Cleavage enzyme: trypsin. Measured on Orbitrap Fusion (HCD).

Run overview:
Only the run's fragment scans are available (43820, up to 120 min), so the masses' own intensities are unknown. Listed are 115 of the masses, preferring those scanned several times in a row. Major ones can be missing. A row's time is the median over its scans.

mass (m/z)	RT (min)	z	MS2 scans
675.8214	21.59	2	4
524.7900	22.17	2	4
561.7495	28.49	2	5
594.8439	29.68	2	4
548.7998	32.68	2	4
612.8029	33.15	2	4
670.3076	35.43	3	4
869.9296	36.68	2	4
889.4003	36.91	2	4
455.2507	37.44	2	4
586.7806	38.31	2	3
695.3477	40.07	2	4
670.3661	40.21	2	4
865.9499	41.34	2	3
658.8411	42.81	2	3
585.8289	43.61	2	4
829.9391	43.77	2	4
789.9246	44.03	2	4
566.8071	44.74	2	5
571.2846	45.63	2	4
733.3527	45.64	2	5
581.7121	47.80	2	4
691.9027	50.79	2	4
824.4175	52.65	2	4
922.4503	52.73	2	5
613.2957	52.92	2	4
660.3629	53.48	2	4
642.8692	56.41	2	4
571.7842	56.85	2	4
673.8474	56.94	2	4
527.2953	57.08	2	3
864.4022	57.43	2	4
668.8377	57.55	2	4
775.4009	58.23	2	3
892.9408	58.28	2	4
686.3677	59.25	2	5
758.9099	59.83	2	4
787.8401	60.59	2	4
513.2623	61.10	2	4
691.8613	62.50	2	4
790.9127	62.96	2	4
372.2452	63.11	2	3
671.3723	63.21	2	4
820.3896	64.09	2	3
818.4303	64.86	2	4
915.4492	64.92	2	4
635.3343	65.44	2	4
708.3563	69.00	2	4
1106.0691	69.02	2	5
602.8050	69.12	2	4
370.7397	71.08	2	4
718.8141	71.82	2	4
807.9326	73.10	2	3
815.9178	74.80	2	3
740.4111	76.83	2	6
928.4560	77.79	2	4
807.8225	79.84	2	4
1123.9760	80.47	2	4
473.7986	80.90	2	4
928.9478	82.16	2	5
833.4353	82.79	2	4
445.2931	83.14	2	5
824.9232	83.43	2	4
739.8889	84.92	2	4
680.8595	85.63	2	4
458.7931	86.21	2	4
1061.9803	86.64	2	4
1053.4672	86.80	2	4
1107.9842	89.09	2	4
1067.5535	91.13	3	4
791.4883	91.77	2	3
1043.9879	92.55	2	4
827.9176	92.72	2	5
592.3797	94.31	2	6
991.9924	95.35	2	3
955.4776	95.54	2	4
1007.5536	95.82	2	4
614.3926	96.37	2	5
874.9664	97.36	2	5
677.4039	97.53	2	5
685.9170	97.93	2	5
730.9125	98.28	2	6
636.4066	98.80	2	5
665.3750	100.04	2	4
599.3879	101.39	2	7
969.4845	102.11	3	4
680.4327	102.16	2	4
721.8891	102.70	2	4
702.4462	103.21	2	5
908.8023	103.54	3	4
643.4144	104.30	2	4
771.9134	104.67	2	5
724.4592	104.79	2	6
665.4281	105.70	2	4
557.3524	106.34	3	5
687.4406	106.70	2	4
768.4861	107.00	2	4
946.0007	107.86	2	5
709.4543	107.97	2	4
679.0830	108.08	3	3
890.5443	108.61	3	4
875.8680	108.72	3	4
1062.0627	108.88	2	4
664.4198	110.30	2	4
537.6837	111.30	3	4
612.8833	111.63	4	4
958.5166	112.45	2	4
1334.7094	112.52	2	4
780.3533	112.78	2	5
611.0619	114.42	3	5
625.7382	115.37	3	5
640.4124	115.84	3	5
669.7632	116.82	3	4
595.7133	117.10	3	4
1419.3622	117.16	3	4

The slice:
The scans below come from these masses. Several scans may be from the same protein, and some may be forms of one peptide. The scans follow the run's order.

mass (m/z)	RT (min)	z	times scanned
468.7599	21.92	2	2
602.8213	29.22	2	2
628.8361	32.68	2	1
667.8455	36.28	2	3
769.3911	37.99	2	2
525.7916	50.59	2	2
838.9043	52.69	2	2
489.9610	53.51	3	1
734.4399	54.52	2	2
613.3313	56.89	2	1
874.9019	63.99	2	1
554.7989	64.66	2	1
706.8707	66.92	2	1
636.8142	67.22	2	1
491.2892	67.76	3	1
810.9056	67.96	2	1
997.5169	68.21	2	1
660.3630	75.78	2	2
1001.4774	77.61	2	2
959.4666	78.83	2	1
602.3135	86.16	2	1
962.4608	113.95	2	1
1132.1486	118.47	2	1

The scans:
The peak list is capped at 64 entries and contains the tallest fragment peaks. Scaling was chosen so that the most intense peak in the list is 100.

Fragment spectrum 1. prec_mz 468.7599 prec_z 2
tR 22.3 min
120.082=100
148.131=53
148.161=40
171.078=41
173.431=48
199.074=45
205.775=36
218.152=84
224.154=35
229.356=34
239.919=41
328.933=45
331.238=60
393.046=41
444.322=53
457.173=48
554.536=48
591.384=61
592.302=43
Peptide: ESEFLLAK, probability 0.98
Annotated peaks:
* 120.082 = immonium F
* 199.074 = b2-H2O
* 218.152 = y2
* 331.238 = y3
* 444.322 = y4
* 591.384 = y5

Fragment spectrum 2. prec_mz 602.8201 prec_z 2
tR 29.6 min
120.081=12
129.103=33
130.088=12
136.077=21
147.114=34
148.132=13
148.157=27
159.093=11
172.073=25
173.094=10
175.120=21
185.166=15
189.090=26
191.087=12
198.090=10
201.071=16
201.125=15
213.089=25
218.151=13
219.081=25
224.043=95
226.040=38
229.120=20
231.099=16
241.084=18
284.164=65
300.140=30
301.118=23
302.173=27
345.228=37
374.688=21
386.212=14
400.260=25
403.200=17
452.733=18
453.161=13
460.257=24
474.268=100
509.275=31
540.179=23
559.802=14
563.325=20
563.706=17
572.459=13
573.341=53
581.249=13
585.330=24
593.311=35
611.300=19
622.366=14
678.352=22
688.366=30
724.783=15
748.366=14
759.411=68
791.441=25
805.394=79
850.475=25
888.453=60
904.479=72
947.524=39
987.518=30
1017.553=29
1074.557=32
Peptide: NGELIDYGPVK, probability 0.90
Annotated peaks:
* 129.103 = y1-H2O
* 130.088 = y1-NH3
* 136.077 = immonium Y
* 147.114 = y1
* 172.073 = b2
* 301.118 = b3
* 400.260 = y4
* 509.275 = b5-H2O
* 563.325 = y5
* 678.352 = y6
* 791.441 = y7

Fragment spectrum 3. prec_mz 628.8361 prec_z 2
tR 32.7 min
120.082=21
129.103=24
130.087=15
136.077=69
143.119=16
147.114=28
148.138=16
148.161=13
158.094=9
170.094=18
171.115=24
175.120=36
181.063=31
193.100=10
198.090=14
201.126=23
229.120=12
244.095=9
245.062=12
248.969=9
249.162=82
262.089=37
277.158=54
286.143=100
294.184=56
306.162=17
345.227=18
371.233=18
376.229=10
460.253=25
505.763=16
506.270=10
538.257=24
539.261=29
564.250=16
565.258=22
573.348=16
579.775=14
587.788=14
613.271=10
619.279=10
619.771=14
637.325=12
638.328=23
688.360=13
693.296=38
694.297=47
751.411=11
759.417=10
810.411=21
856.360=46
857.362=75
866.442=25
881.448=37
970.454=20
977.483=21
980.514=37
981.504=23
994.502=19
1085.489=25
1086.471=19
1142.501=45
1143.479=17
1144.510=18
Peptide: YLVASSNEVFK, probability 0.99
Annotated peaks:
* 120.082 = immonium F
* 129.103 = y1-H2O
* 130.087 = y1-NH3
* 136.077 = immonium Y
* 147.114 = y1
* 249.162 = a2
* 277.158 = b2
* 294.184 = y2
* 371.233 = LVAS internal
* 376.229 = b3
* 810.411 = y7
* 881.448 = y8
* 980.514 = y9
Apparently also in the isolation window: LGDLYEEEMR, 2+, precursor 627.79. Ions: b2 171.115, y1 175.120, b3 286.143, y2 306.162, y4 564.250, y5 693.296, y6 856.360

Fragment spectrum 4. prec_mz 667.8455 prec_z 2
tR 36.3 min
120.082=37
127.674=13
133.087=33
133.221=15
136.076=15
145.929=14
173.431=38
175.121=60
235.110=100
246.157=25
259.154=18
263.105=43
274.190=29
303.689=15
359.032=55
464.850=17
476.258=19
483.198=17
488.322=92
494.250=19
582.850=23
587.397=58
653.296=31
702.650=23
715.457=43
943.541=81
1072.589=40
Peptide: DFENNQVTLVR, probability 0.99
Annotated peaks:
* 120.082 = immonium F
* 175.121 = y1
* 235.110 = a2
* 263.105 = b2
* 274.190 = y2
* 488.322 = y4
* 587.397 = y5
* 715.457 = y6
* 943.541 = y8
* 1072.589 = y9

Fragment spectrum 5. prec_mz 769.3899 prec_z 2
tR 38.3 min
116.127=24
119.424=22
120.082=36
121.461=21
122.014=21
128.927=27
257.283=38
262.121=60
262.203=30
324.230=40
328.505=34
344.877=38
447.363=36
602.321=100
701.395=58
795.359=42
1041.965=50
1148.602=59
Peptide: FNEPTTFVPETGAK, probability 0.60
Annotated peaks:
* 120.082 = immonium F
* 262.121 = b2
* 602.321 = y6
* 701.395 = y7

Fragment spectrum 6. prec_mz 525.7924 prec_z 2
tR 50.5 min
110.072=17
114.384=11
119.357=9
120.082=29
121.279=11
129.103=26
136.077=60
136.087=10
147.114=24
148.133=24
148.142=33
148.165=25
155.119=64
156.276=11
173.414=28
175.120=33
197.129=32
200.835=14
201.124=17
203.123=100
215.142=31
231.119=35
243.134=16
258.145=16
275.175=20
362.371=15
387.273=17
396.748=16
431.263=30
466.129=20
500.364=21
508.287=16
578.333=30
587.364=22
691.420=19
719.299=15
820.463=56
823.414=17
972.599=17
Peptide: VMEIFGVQK, probability 0.99
Annotated peaks:
* 120.082 = immonium F
* 129.103 = y1-H2O
* 147.114 = y1
* 203.123 = a2
* 231.119 = b2
* 258.145 = y2-NH3
* 275.175 = y2
* 431.263 = y4
* 578.333 = y5
* 691.420 = y6
* 820.463 = y7

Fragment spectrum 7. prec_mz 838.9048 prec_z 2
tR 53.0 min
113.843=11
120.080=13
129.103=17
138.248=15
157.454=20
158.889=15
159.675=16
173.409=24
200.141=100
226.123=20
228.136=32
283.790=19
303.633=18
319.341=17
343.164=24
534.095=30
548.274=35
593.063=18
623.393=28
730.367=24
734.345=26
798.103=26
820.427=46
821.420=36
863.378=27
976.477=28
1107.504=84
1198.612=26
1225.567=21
Peptide: NIDNIMIEADGTENK, probability 0.99
Annotated peaks:
* 129.103 = y1-H2O
* 200.141 = a2
* 228.136 = b2
* 343.164 = b3
* 548.274 = y5
* 734.345 = y7
* 863.378 = y8
* 976.477 = y9
* 1107.504 = y10

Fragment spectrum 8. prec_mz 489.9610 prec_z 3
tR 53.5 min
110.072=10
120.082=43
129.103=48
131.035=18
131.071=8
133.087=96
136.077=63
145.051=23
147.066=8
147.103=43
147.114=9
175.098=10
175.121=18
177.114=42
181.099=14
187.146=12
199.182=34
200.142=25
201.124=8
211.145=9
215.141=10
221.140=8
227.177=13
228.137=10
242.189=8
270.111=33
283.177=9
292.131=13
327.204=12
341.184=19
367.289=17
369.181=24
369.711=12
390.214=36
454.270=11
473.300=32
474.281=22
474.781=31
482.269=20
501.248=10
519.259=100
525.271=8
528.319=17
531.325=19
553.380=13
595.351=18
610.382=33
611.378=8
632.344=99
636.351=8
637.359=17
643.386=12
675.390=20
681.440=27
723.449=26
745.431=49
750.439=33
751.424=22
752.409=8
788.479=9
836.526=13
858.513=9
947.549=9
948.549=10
Peptide: LKPGDVLLIENTR, probability 0.99
Annotated peaks:
* 175.121 = y1
* 242.189 = b2
* 270.111 = PGD internal
* 369.181 = PGDV internal
* 390.214 = y3
* 482.269 = PGDVL internal
* 501.248 = y4-H2O
* 519.259 = y4
* 531.325 = b10-NH3(2+)
* 595.351 = PGDVLL internal
* 632.344 = y5
* 723.449 = b7
* 745.431 = y6
* 836.526 = b8
* 858.513 = y7

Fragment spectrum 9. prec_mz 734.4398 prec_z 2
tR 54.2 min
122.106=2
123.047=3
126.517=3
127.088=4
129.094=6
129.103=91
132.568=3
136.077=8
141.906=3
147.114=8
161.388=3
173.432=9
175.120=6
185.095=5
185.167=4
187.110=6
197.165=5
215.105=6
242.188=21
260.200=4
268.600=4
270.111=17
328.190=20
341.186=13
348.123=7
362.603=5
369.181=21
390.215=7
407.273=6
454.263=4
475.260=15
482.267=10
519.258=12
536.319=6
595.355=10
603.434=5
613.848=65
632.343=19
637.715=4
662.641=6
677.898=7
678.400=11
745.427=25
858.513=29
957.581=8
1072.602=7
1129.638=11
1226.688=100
The same neutral mass as scan 8, at another charge. Shared peaks include that scan's b2, y1, y3, y4, y5, y6 and y7.
Peptide: LKPGDVLLIENTR, probability 0.99
Annotated peaks:
* 175.120 = y1
* 187.110 = DV-CO internal
* 215.105 = DV internal
* 242.188 = b2
* 270.111 = PGD internal
* 328.190 = DVL internal
* 369.181 = PGDV internal
* 390.215 = y3
* 482.267 = PGDVL internal
* 519.258 = y4
* 595.355 = PGDVLL internal
* 613.848 = y11(2+)
* 632.343 = y5
* 677.898 = y12(2+)
* 745.427 = y6
* 858.513 = y7
* 957.581 = y8
* 1072.602 = y9
* 1129.638 = y10
* 1226.688 = y11

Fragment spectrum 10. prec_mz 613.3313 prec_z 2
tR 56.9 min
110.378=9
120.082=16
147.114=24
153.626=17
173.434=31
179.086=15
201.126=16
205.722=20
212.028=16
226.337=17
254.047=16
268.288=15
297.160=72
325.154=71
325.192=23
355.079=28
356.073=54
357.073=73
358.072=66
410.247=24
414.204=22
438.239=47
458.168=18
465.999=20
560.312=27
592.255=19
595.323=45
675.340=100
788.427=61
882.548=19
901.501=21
Peptide: (pyro)-QNVLLDGQEVK, probability 0.99
Annotated peaks:
* 147.114 = y1
* 297.160 = a3
* 325.154 = b3
* 410.247 = a4
* 414.204 = LDGQ internal
* 438.239 = b4
* 560.312 = y5
* 675.340 = y6
* 788.427 = y7
* 901.501 = y8

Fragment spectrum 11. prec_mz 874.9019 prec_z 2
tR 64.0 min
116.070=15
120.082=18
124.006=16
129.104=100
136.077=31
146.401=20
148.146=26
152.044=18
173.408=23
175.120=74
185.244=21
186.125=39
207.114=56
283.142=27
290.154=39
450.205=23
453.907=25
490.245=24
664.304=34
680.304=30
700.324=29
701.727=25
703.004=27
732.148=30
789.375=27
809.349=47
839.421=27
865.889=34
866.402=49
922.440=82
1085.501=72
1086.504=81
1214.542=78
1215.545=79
Peptide: SFDGKEYLENFEDR, probability 0.99
Annotated peaks:
* 120.082 = immonium F
* 136.077 = immonium Y
* 175.120 = y1
* 186.125 = GK internal
* 207.114 = a2
* 664.304 = b6
* 680.304 = y5
* 700.324 = y11(2+)
* 809.349 = y6
* 865.889 = prec-H2O(2+)
* 922.440 = y7
* 1085.501 = y8
* 1086.504 = y8 iso1
* 1214.542 = y9
* 1215.545 = y9 iso1

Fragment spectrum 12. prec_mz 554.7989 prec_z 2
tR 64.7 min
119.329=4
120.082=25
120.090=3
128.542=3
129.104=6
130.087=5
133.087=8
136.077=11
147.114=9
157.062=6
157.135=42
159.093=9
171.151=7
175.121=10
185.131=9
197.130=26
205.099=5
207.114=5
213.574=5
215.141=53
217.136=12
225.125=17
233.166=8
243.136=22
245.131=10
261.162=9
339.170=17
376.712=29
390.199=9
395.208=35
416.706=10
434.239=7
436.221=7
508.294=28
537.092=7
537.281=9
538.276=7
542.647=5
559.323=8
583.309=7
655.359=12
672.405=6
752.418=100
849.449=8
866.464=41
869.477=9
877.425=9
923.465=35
Peptide: ELNPFLGYR, probability 0.99
Annotated peaks:
* 120.082 = immonium F
* 136.077 = immonium Y
* 175.121 = y1
* 215.141 = a2
* 217.136 = PF-CO internal
* 225.125 = b2-H2O
* 233.166 = FL-CO internal
* 243.136 = b2
* 245.131 = PF internal
* 261.162 = FL internal
* 339.170 = b3-H2O
* 376.712 = y6(2+)
* 395.208 = y3
* 436.221 = b4-H2O
* 508.294 = y4
* 655.359 = y5
* 752.418 = y6
* 866.464 = y7

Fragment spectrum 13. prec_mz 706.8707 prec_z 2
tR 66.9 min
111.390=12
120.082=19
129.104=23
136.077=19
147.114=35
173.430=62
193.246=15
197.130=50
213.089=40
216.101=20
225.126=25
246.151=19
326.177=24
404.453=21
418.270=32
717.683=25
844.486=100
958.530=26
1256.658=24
Peptide: (pyro)-QLETNPDTIASIK, probability 0.90
Annotated peaks:
* 129.104 = y1-H2O
* 147.114 = y1
* 197.130 = a2
* 213.089 = PD internal
* 216.101 = TN internal
* 225.126 = b2
* 326.177 = a3
* 418.270 = y4
* 844.486 = y8
* 958.530 = y9

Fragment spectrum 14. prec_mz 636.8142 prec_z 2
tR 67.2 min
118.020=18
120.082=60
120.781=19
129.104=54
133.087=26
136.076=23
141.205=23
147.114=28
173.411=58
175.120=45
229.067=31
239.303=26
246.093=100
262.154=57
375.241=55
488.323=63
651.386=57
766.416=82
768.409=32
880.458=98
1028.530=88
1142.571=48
Peptide: MNFNDYIISR, probability 0.99
Annotated peaks:
* 120.082 = immonium F
* 136.076 = immonium Y
* 175.120 = y1
* 229.067 = b2-NH3
* 246.093 = b2
* 262.154 = y2
* 375.241 = y3
* 488.323 = y4
* 651.386 = y5
* 766.416 = y6
* 880.458 = y7

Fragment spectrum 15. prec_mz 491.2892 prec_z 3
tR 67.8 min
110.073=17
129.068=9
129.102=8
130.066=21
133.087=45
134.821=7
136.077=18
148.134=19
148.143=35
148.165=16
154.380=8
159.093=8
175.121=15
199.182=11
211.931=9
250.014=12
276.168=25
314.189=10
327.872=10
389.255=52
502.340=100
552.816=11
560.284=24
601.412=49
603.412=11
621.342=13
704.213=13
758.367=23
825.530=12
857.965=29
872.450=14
Peptide: EKEIEEIVLLTR, probability 0.99
Annotated peaks:
* 175.121 = y1
* 276.168 = y2
* 389.255 = y3
* 502.340 = y4
* 601.412 = y5
* 758.367 = b6
* 825.530 = y7-H2O

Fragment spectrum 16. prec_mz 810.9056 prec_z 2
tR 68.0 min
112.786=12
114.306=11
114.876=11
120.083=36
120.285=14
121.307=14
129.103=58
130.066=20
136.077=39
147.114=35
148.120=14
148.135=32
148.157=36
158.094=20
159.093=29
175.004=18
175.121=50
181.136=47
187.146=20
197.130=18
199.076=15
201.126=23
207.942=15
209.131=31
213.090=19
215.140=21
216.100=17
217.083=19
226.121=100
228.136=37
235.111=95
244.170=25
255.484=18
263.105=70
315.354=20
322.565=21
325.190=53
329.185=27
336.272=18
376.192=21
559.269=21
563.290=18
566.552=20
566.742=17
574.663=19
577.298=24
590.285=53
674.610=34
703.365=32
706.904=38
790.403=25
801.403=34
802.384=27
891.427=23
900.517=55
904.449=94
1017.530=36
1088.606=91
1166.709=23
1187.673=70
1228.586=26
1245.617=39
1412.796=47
Peptide: DFINNLNSINEAEK, probability 0.99
Annotated peaks:
* 120.083 = immonium F
* 129.103 = y1-H2O
* 147.114 = y1
* 235.111 = a2
* 263.105 = b2
* 329.185 = y3-H2O
* 376.192 = b3
* 590.285 = y5
* 703.365 = y6
* 790.403 = y7
* 802.384 = prec-NH3(2+)
* 904.449 = y8
* 1017.530 = y9
* 1228.586 = y11-NH3
* 1245.617 = y11

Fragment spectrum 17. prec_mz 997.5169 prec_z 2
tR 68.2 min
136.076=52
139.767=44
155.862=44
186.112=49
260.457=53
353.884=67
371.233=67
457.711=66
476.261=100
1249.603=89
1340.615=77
Peptide: VISAVFQNPM(ox)STLNPTMK, probability 0.60
Annotated peaks:
* 371.233 = b4
* 476.261 = y4
* 1249.603 = y11

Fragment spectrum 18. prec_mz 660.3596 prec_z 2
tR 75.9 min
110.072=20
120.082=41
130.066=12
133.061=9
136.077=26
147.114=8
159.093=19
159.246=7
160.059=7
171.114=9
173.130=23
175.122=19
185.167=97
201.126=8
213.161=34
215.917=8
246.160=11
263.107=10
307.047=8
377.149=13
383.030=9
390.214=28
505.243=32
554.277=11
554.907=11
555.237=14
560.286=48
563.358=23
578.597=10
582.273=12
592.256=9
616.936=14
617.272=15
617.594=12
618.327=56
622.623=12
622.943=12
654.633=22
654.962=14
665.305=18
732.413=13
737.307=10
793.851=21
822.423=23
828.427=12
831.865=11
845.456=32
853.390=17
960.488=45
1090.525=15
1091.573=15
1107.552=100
Peptide: VIFDNLLDNTR, probability 0.99
Annotated peaks:
* 120.082 = immonium F
* 175.122 = y1
* 185.167 = a2
* 213.161 = b2
* 263.107 = FD internal
* 377.149 = FDN internal
* 390.214 = y3
* 505.243 = y4
* 554.277 = y9(2+)
* 618.327 = y5
* 828.427 = y7-NH3
* 845.456 = y7
* 960.488 = y8
* 1090.525 = y9-NH3
* 1107.552 = y9

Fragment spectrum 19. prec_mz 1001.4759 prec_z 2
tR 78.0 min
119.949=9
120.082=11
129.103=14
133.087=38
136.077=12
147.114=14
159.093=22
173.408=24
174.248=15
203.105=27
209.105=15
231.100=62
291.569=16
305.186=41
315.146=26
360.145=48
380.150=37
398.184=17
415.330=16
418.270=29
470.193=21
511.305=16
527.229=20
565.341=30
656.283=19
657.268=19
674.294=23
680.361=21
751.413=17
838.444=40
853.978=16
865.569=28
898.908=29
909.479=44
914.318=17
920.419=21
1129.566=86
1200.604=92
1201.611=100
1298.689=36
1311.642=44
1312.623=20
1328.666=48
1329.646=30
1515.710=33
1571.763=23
Peptide: TEEAGWQAGYASADFLGTK, probability 0.99
Annotated peaks:
* 120.082 = immonium F
* 129.103 = y1-H2O
* 136.077 = immonium Y
* 147.114 = y1
* 159.093 = immonium W
* 203.105 = a2
* 231.100 = b2
* 305.186 = y3
* 315.146 = WQ internal
* 360.145 = b3
* 418.270 = y4
* 470.193 = b5-H2O
* 565.341 = y5
* 751.413 = y7
* 838.444 = y8
* 909.479 = y9
* 1129.566 = y11
* 1200.604 = y12
* 1201.611 = y12 iso1
* 1311.642 = y13-NH3
* 1328.666 = y13
* 1571.763 = y15

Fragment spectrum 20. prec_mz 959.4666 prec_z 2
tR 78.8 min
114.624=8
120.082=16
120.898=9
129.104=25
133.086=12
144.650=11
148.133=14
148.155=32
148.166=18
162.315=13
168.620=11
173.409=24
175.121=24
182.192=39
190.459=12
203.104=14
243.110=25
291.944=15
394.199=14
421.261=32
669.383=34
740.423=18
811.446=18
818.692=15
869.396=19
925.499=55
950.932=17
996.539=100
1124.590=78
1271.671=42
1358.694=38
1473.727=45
Peptide: TTNQDSFQANAATFFVR, probability 0.99
Annotated peaks:
* 120.082 = immonium F
* 175.121 = y1
* 203.104 = b2
* 243.110 = NQ internal
* 421.261 = y3
* 669.383 = y5
* 740.423 = y6
* 811.446 = y7
* 925.499 = y8
* 996.539 = y9
* 1124.590 = y10
* 1271.671 = y11
* 1358.694 = y12
* 1473.727 = y13

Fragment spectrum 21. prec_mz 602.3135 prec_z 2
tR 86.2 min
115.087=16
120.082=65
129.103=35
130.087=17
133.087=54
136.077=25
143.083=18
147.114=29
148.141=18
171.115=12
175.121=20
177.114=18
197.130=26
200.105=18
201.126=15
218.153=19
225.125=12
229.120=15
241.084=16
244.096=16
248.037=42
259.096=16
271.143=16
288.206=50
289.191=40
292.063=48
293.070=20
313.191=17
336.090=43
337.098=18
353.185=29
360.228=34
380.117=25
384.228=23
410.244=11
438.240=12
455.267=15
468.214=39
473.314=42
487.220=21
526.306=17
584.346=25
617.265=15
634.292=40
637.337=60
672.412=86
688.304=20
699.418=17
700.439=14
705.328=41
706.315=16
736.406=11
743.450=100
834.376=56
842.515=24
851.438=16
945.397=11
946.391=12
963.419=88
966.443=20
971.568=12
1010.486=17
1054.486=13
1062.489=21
Peptide: (pyro)-QIQDVSFDIR, probability 0.99
Annotated peaks:
* 120.082 = immonium F
* 175.121 = y1
* 197.130 = a2
* 225.125 = b2
* 288.206 = y2
* 353.185 = b3
* 468.214 = b4
* 637.337 = y5
* 736.406 = y6
* 851.438 = y7

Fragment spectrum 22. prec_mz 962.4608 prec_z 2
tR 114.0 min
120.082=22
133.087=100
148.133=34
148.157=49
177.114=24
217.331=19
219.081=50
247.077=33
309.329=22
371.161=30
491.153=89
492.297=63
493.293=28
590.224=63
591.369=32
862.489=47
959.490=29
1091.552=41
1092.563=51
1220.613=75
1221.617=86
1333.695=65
Peptide: DMEDVIENDAEAVGLFR via the M+1 peak, probability 0.99
Annotated peaks:
* 120.082 = immonium F
* 219.081 = a2
* 247.077 = b2
* 491.153 = b4
* 492.297 = y4
* 590.224 = b5
* 591.369 = y5
* 862.489 = y8
* 959.490 = y9-H2O
* 1091.552 = y10
* 1092.563 = y10 iso1
* 1220.613 = y11
* 1221.617 = y11 iso1
* 1333.695 = y12

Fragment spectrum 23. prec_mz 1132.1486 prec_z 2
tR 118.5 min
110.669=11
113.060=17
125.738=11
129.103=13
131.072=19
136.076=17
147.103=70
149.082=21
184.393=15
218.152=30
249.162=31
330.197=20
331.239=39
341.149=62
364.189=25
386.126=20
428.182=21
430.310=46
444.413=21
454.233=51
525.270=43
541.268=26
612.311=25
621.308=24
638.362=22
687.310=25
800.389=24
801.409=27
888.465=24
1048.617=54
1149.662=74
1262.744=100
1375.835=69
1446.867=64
Peptide: IYSPENLALLTYDQLVVLAK, probability 0.90
Annotated peaks:
* 129.103 = y1-H2O
* 136.076 = immonium Y
* 218.152 = y2
* 249.162 = a2
* 331.239 = y3
* 341.149 = PEN internal
* 364.189 = b3
* 428.182 = SPEN internal
* 430.310 = y4
* 454.233 = PENL internal
* 525.270 = PENLA internal
* 638.362 = PENLAL internal
* 687.310 = b6-NH3
* 800.389 = b7-NH3
* 888.465 = b8
* 1048.617 = y9
* 1149.662 = y10
* 1262.744 = y11
* 1375.835 = y12
* 1446.867 = y13

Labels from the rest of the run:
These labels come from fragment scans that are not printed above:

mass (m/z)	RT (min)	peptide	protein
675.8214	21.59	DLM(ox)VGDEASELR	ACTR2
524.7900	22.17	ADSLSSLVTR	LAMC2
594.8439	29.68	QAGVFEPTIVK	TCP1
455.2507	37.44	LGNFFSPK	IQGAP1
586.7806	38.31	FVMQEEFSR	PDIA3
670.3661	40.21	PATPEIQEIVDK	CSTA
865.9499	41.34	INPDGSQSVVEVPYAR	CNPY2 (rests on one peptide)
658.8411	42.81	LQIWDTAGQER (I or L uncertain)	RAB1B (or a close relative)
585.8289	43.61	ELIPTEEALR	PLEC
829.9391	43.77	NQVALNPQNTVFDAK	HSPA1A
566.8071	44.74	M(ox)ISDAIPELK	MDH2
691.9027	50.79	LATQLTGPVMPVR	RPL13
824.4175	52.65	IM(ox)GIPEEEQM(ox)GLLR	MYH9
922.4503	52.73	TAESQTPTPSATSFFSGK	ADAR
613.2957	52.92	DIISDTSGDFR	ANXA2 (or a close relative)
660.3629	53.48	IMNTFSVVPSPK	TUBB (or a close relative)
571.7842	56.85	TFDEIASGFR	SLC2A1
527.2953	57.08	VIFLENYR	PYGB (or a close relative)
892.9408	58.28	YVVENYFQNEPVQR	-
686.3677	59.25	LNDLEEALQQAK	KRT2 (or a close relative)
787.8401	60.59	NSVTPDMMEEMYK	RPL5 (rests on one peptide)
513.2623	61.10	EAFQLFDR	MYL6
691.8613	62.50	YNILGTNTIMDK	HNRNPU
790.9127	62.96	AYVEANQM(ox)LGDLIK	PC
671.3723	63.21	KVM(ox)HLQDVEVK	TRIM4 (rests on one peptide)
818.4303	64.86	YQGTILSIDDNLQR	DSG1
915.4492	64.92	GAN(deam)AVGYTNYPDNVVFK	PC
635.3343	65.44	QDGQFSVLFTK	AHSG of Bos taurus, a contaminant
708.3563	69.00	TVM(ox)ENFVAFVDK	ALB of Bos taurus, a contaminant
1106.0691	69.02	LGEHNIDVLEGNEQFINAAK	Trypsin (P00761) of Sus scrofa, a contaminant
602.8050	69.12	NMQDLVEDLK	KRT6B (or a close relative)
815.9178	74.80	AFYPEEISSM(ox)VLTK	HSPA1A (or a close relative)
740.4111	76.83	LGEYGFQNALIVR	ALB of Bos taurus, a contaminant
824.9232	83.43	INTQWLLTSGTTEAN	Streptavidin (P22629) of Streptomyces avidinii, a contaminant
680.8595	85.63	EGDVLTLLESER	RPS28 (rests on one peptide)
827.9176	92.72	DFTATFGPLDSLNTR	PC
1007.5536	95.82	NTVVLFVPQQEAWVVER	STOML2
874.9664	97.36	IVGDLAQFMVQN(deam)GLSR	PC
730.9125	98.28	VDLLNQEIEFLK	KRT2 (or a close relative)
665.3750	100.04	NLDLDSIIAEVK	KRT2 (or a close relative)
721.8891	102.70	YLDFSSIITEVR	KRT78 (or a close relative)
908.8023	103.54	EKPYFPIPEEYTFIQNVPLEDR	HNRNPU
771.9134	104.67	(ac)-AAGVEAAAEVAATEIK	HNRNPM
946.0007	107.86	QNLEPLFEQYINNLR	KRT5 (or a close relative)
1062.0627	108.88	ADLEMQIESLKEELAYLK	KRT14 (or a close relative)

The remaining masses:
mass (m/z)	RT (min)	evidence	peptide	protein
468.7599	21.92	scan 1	ESEFLLAK	-
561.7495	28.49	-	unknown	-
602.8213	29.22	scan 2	NGELIDYGPVK	-
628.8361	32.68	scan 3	YLVASSNEVFK	-
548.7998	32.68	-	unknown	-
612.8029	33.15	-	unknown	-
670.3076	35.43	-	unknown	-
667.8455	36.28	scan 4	DFENNQVTLVR	-
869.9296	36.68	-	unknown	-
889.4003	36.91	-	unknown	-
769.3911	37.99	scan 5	FNEPTTFVPETGAK (uncertain)	-
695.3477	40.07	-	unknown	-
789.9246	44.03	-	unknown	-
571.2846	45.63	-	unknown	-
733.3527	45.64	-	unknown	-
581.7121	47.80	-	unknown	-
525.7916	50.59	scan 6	VMEIFGVQK	-
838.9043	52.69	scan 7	NIDNIMIEADGTENK	-
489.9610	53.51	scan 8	LKPGDVLLIENTR	-
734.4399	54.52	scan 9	LKPGDVLLIENTR	-
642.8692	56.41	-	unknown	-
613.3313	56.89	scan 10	(pyro)-QNVLLDGQEVK	-
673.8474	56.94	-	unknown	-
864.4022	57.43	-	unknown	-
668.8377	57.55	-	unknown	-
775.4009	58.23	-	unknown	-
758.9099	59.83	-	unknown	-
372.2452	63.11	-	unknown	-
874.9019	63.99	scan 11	SFDGKEYLENFEDR	-
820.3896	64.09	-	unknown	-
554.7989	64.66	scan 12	ELNPFLGYR	-
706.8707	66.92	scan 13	(pyro)-QLETNPDTIASIK	-
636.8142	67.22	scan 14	MNFNDYIISR	-
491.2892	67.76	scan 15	EKEIEEIVLLTR	-
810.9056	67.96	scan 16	DFINNLNSINEAEK	-
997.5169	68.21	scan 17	VISAVFQNPM(ox)STLNPTMK (uncertain)	-
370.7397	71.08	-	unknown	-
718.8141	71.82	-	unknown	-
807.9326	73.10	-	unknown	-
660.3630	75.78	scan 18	VIFDNLLDNTR	-
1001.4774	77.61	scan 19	TEEAGWQAGYASADFLGTK	-
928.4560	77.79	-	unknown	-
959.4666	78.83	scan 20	TTNQDSFQANAATFFVR	-
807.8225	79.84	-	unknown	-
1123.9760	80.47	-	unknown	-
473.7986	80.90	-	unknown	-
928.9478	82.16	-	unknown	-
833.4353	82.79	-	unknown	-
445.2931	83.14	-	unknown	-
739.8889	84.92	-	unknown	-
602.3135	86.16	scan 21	(pyro)-QIQDVSFDIR	-
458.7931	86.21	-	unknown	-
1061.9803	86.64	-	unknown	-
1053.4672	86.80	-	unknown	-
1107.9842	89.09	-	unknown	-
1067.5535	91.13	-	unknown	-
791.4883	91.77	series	probably an ethoxylated polymer, one of a series 44.026 Da apart in neutral mass	-
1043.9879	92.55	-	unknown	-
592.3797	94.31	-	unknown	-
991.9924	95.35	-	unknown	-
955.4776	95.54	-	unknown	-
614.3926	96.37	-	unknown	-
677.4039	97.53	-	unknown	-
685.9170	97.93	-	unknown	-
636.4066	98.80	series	probably an ethoxylated polymer, one of a series 44.026 Da apart in neutral mass	-
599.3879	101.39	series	probably an ethoxylated polymer, one of a series 44.026 Da apart in neutral mass	-
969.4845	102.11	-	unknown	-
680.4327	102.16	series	probably an ethoxylated polymer, one of a series 44.026 Da apart in neutral mass	-
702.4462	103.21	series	probably an ethoxylated polymer, one of a series 44.026 Da apart in neutral mass	-
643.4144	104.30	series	probably an ethoxylated polymer, one of a series 44.026 Da apart in neutral mass	-
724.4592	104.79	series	probably an ethoxylated polymer, one of a series 44.026 Da apart in neutral mass	-
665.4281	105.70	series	probably an ethoxylated polymer, one of a series 44.026 Da apart in neutral mass	-
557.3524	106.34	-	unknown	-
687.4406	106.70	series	probably an ethoxylated polymer, one of a series 44.026 Da apart in neutral mass	-
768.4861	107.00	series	probably an ethoxylated polymer, one of a series 44.026 Da apart in neutral mass	-
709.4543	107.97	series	probably an ethoxylated polymer, one of a series 44.026 Da apart in neutral mass	-
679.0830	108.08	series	probably an ethoxylated polymer, one of a series 44.026 Da apart in neutral mass	-
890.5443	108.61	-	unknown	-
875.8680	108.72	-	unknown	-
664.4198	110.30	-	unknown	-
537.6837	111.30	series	probably an ethoxylated polymer, one of a series 44.026 Da apart in neutral mass	-
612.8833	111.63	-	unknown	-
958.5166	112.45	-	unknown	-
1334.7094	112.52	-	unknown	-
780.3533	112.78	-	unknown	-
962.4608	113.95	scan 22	DMEDVIENDAEAVGLFR via the M+1 peak	-
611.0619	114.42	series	probably an ethoxylated polymer, one of a series 44.026 Da apart in neutral mass	-
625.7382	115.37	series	probably an ethoxylated polymer, one of a series 44.026 Da apart in neutral mass	-
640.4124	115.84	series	probably an ethoxylated polymer, one of a series 44.026 Da apart in neutral mass	-
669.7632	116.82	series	probably an ethoxylated polymer, one of a series 44.026 Da apart in neutral mass	-
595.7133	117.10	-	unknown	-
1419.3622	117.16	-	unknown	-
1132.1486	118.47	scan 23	IYSPENLALLTYDQLVVLAK	-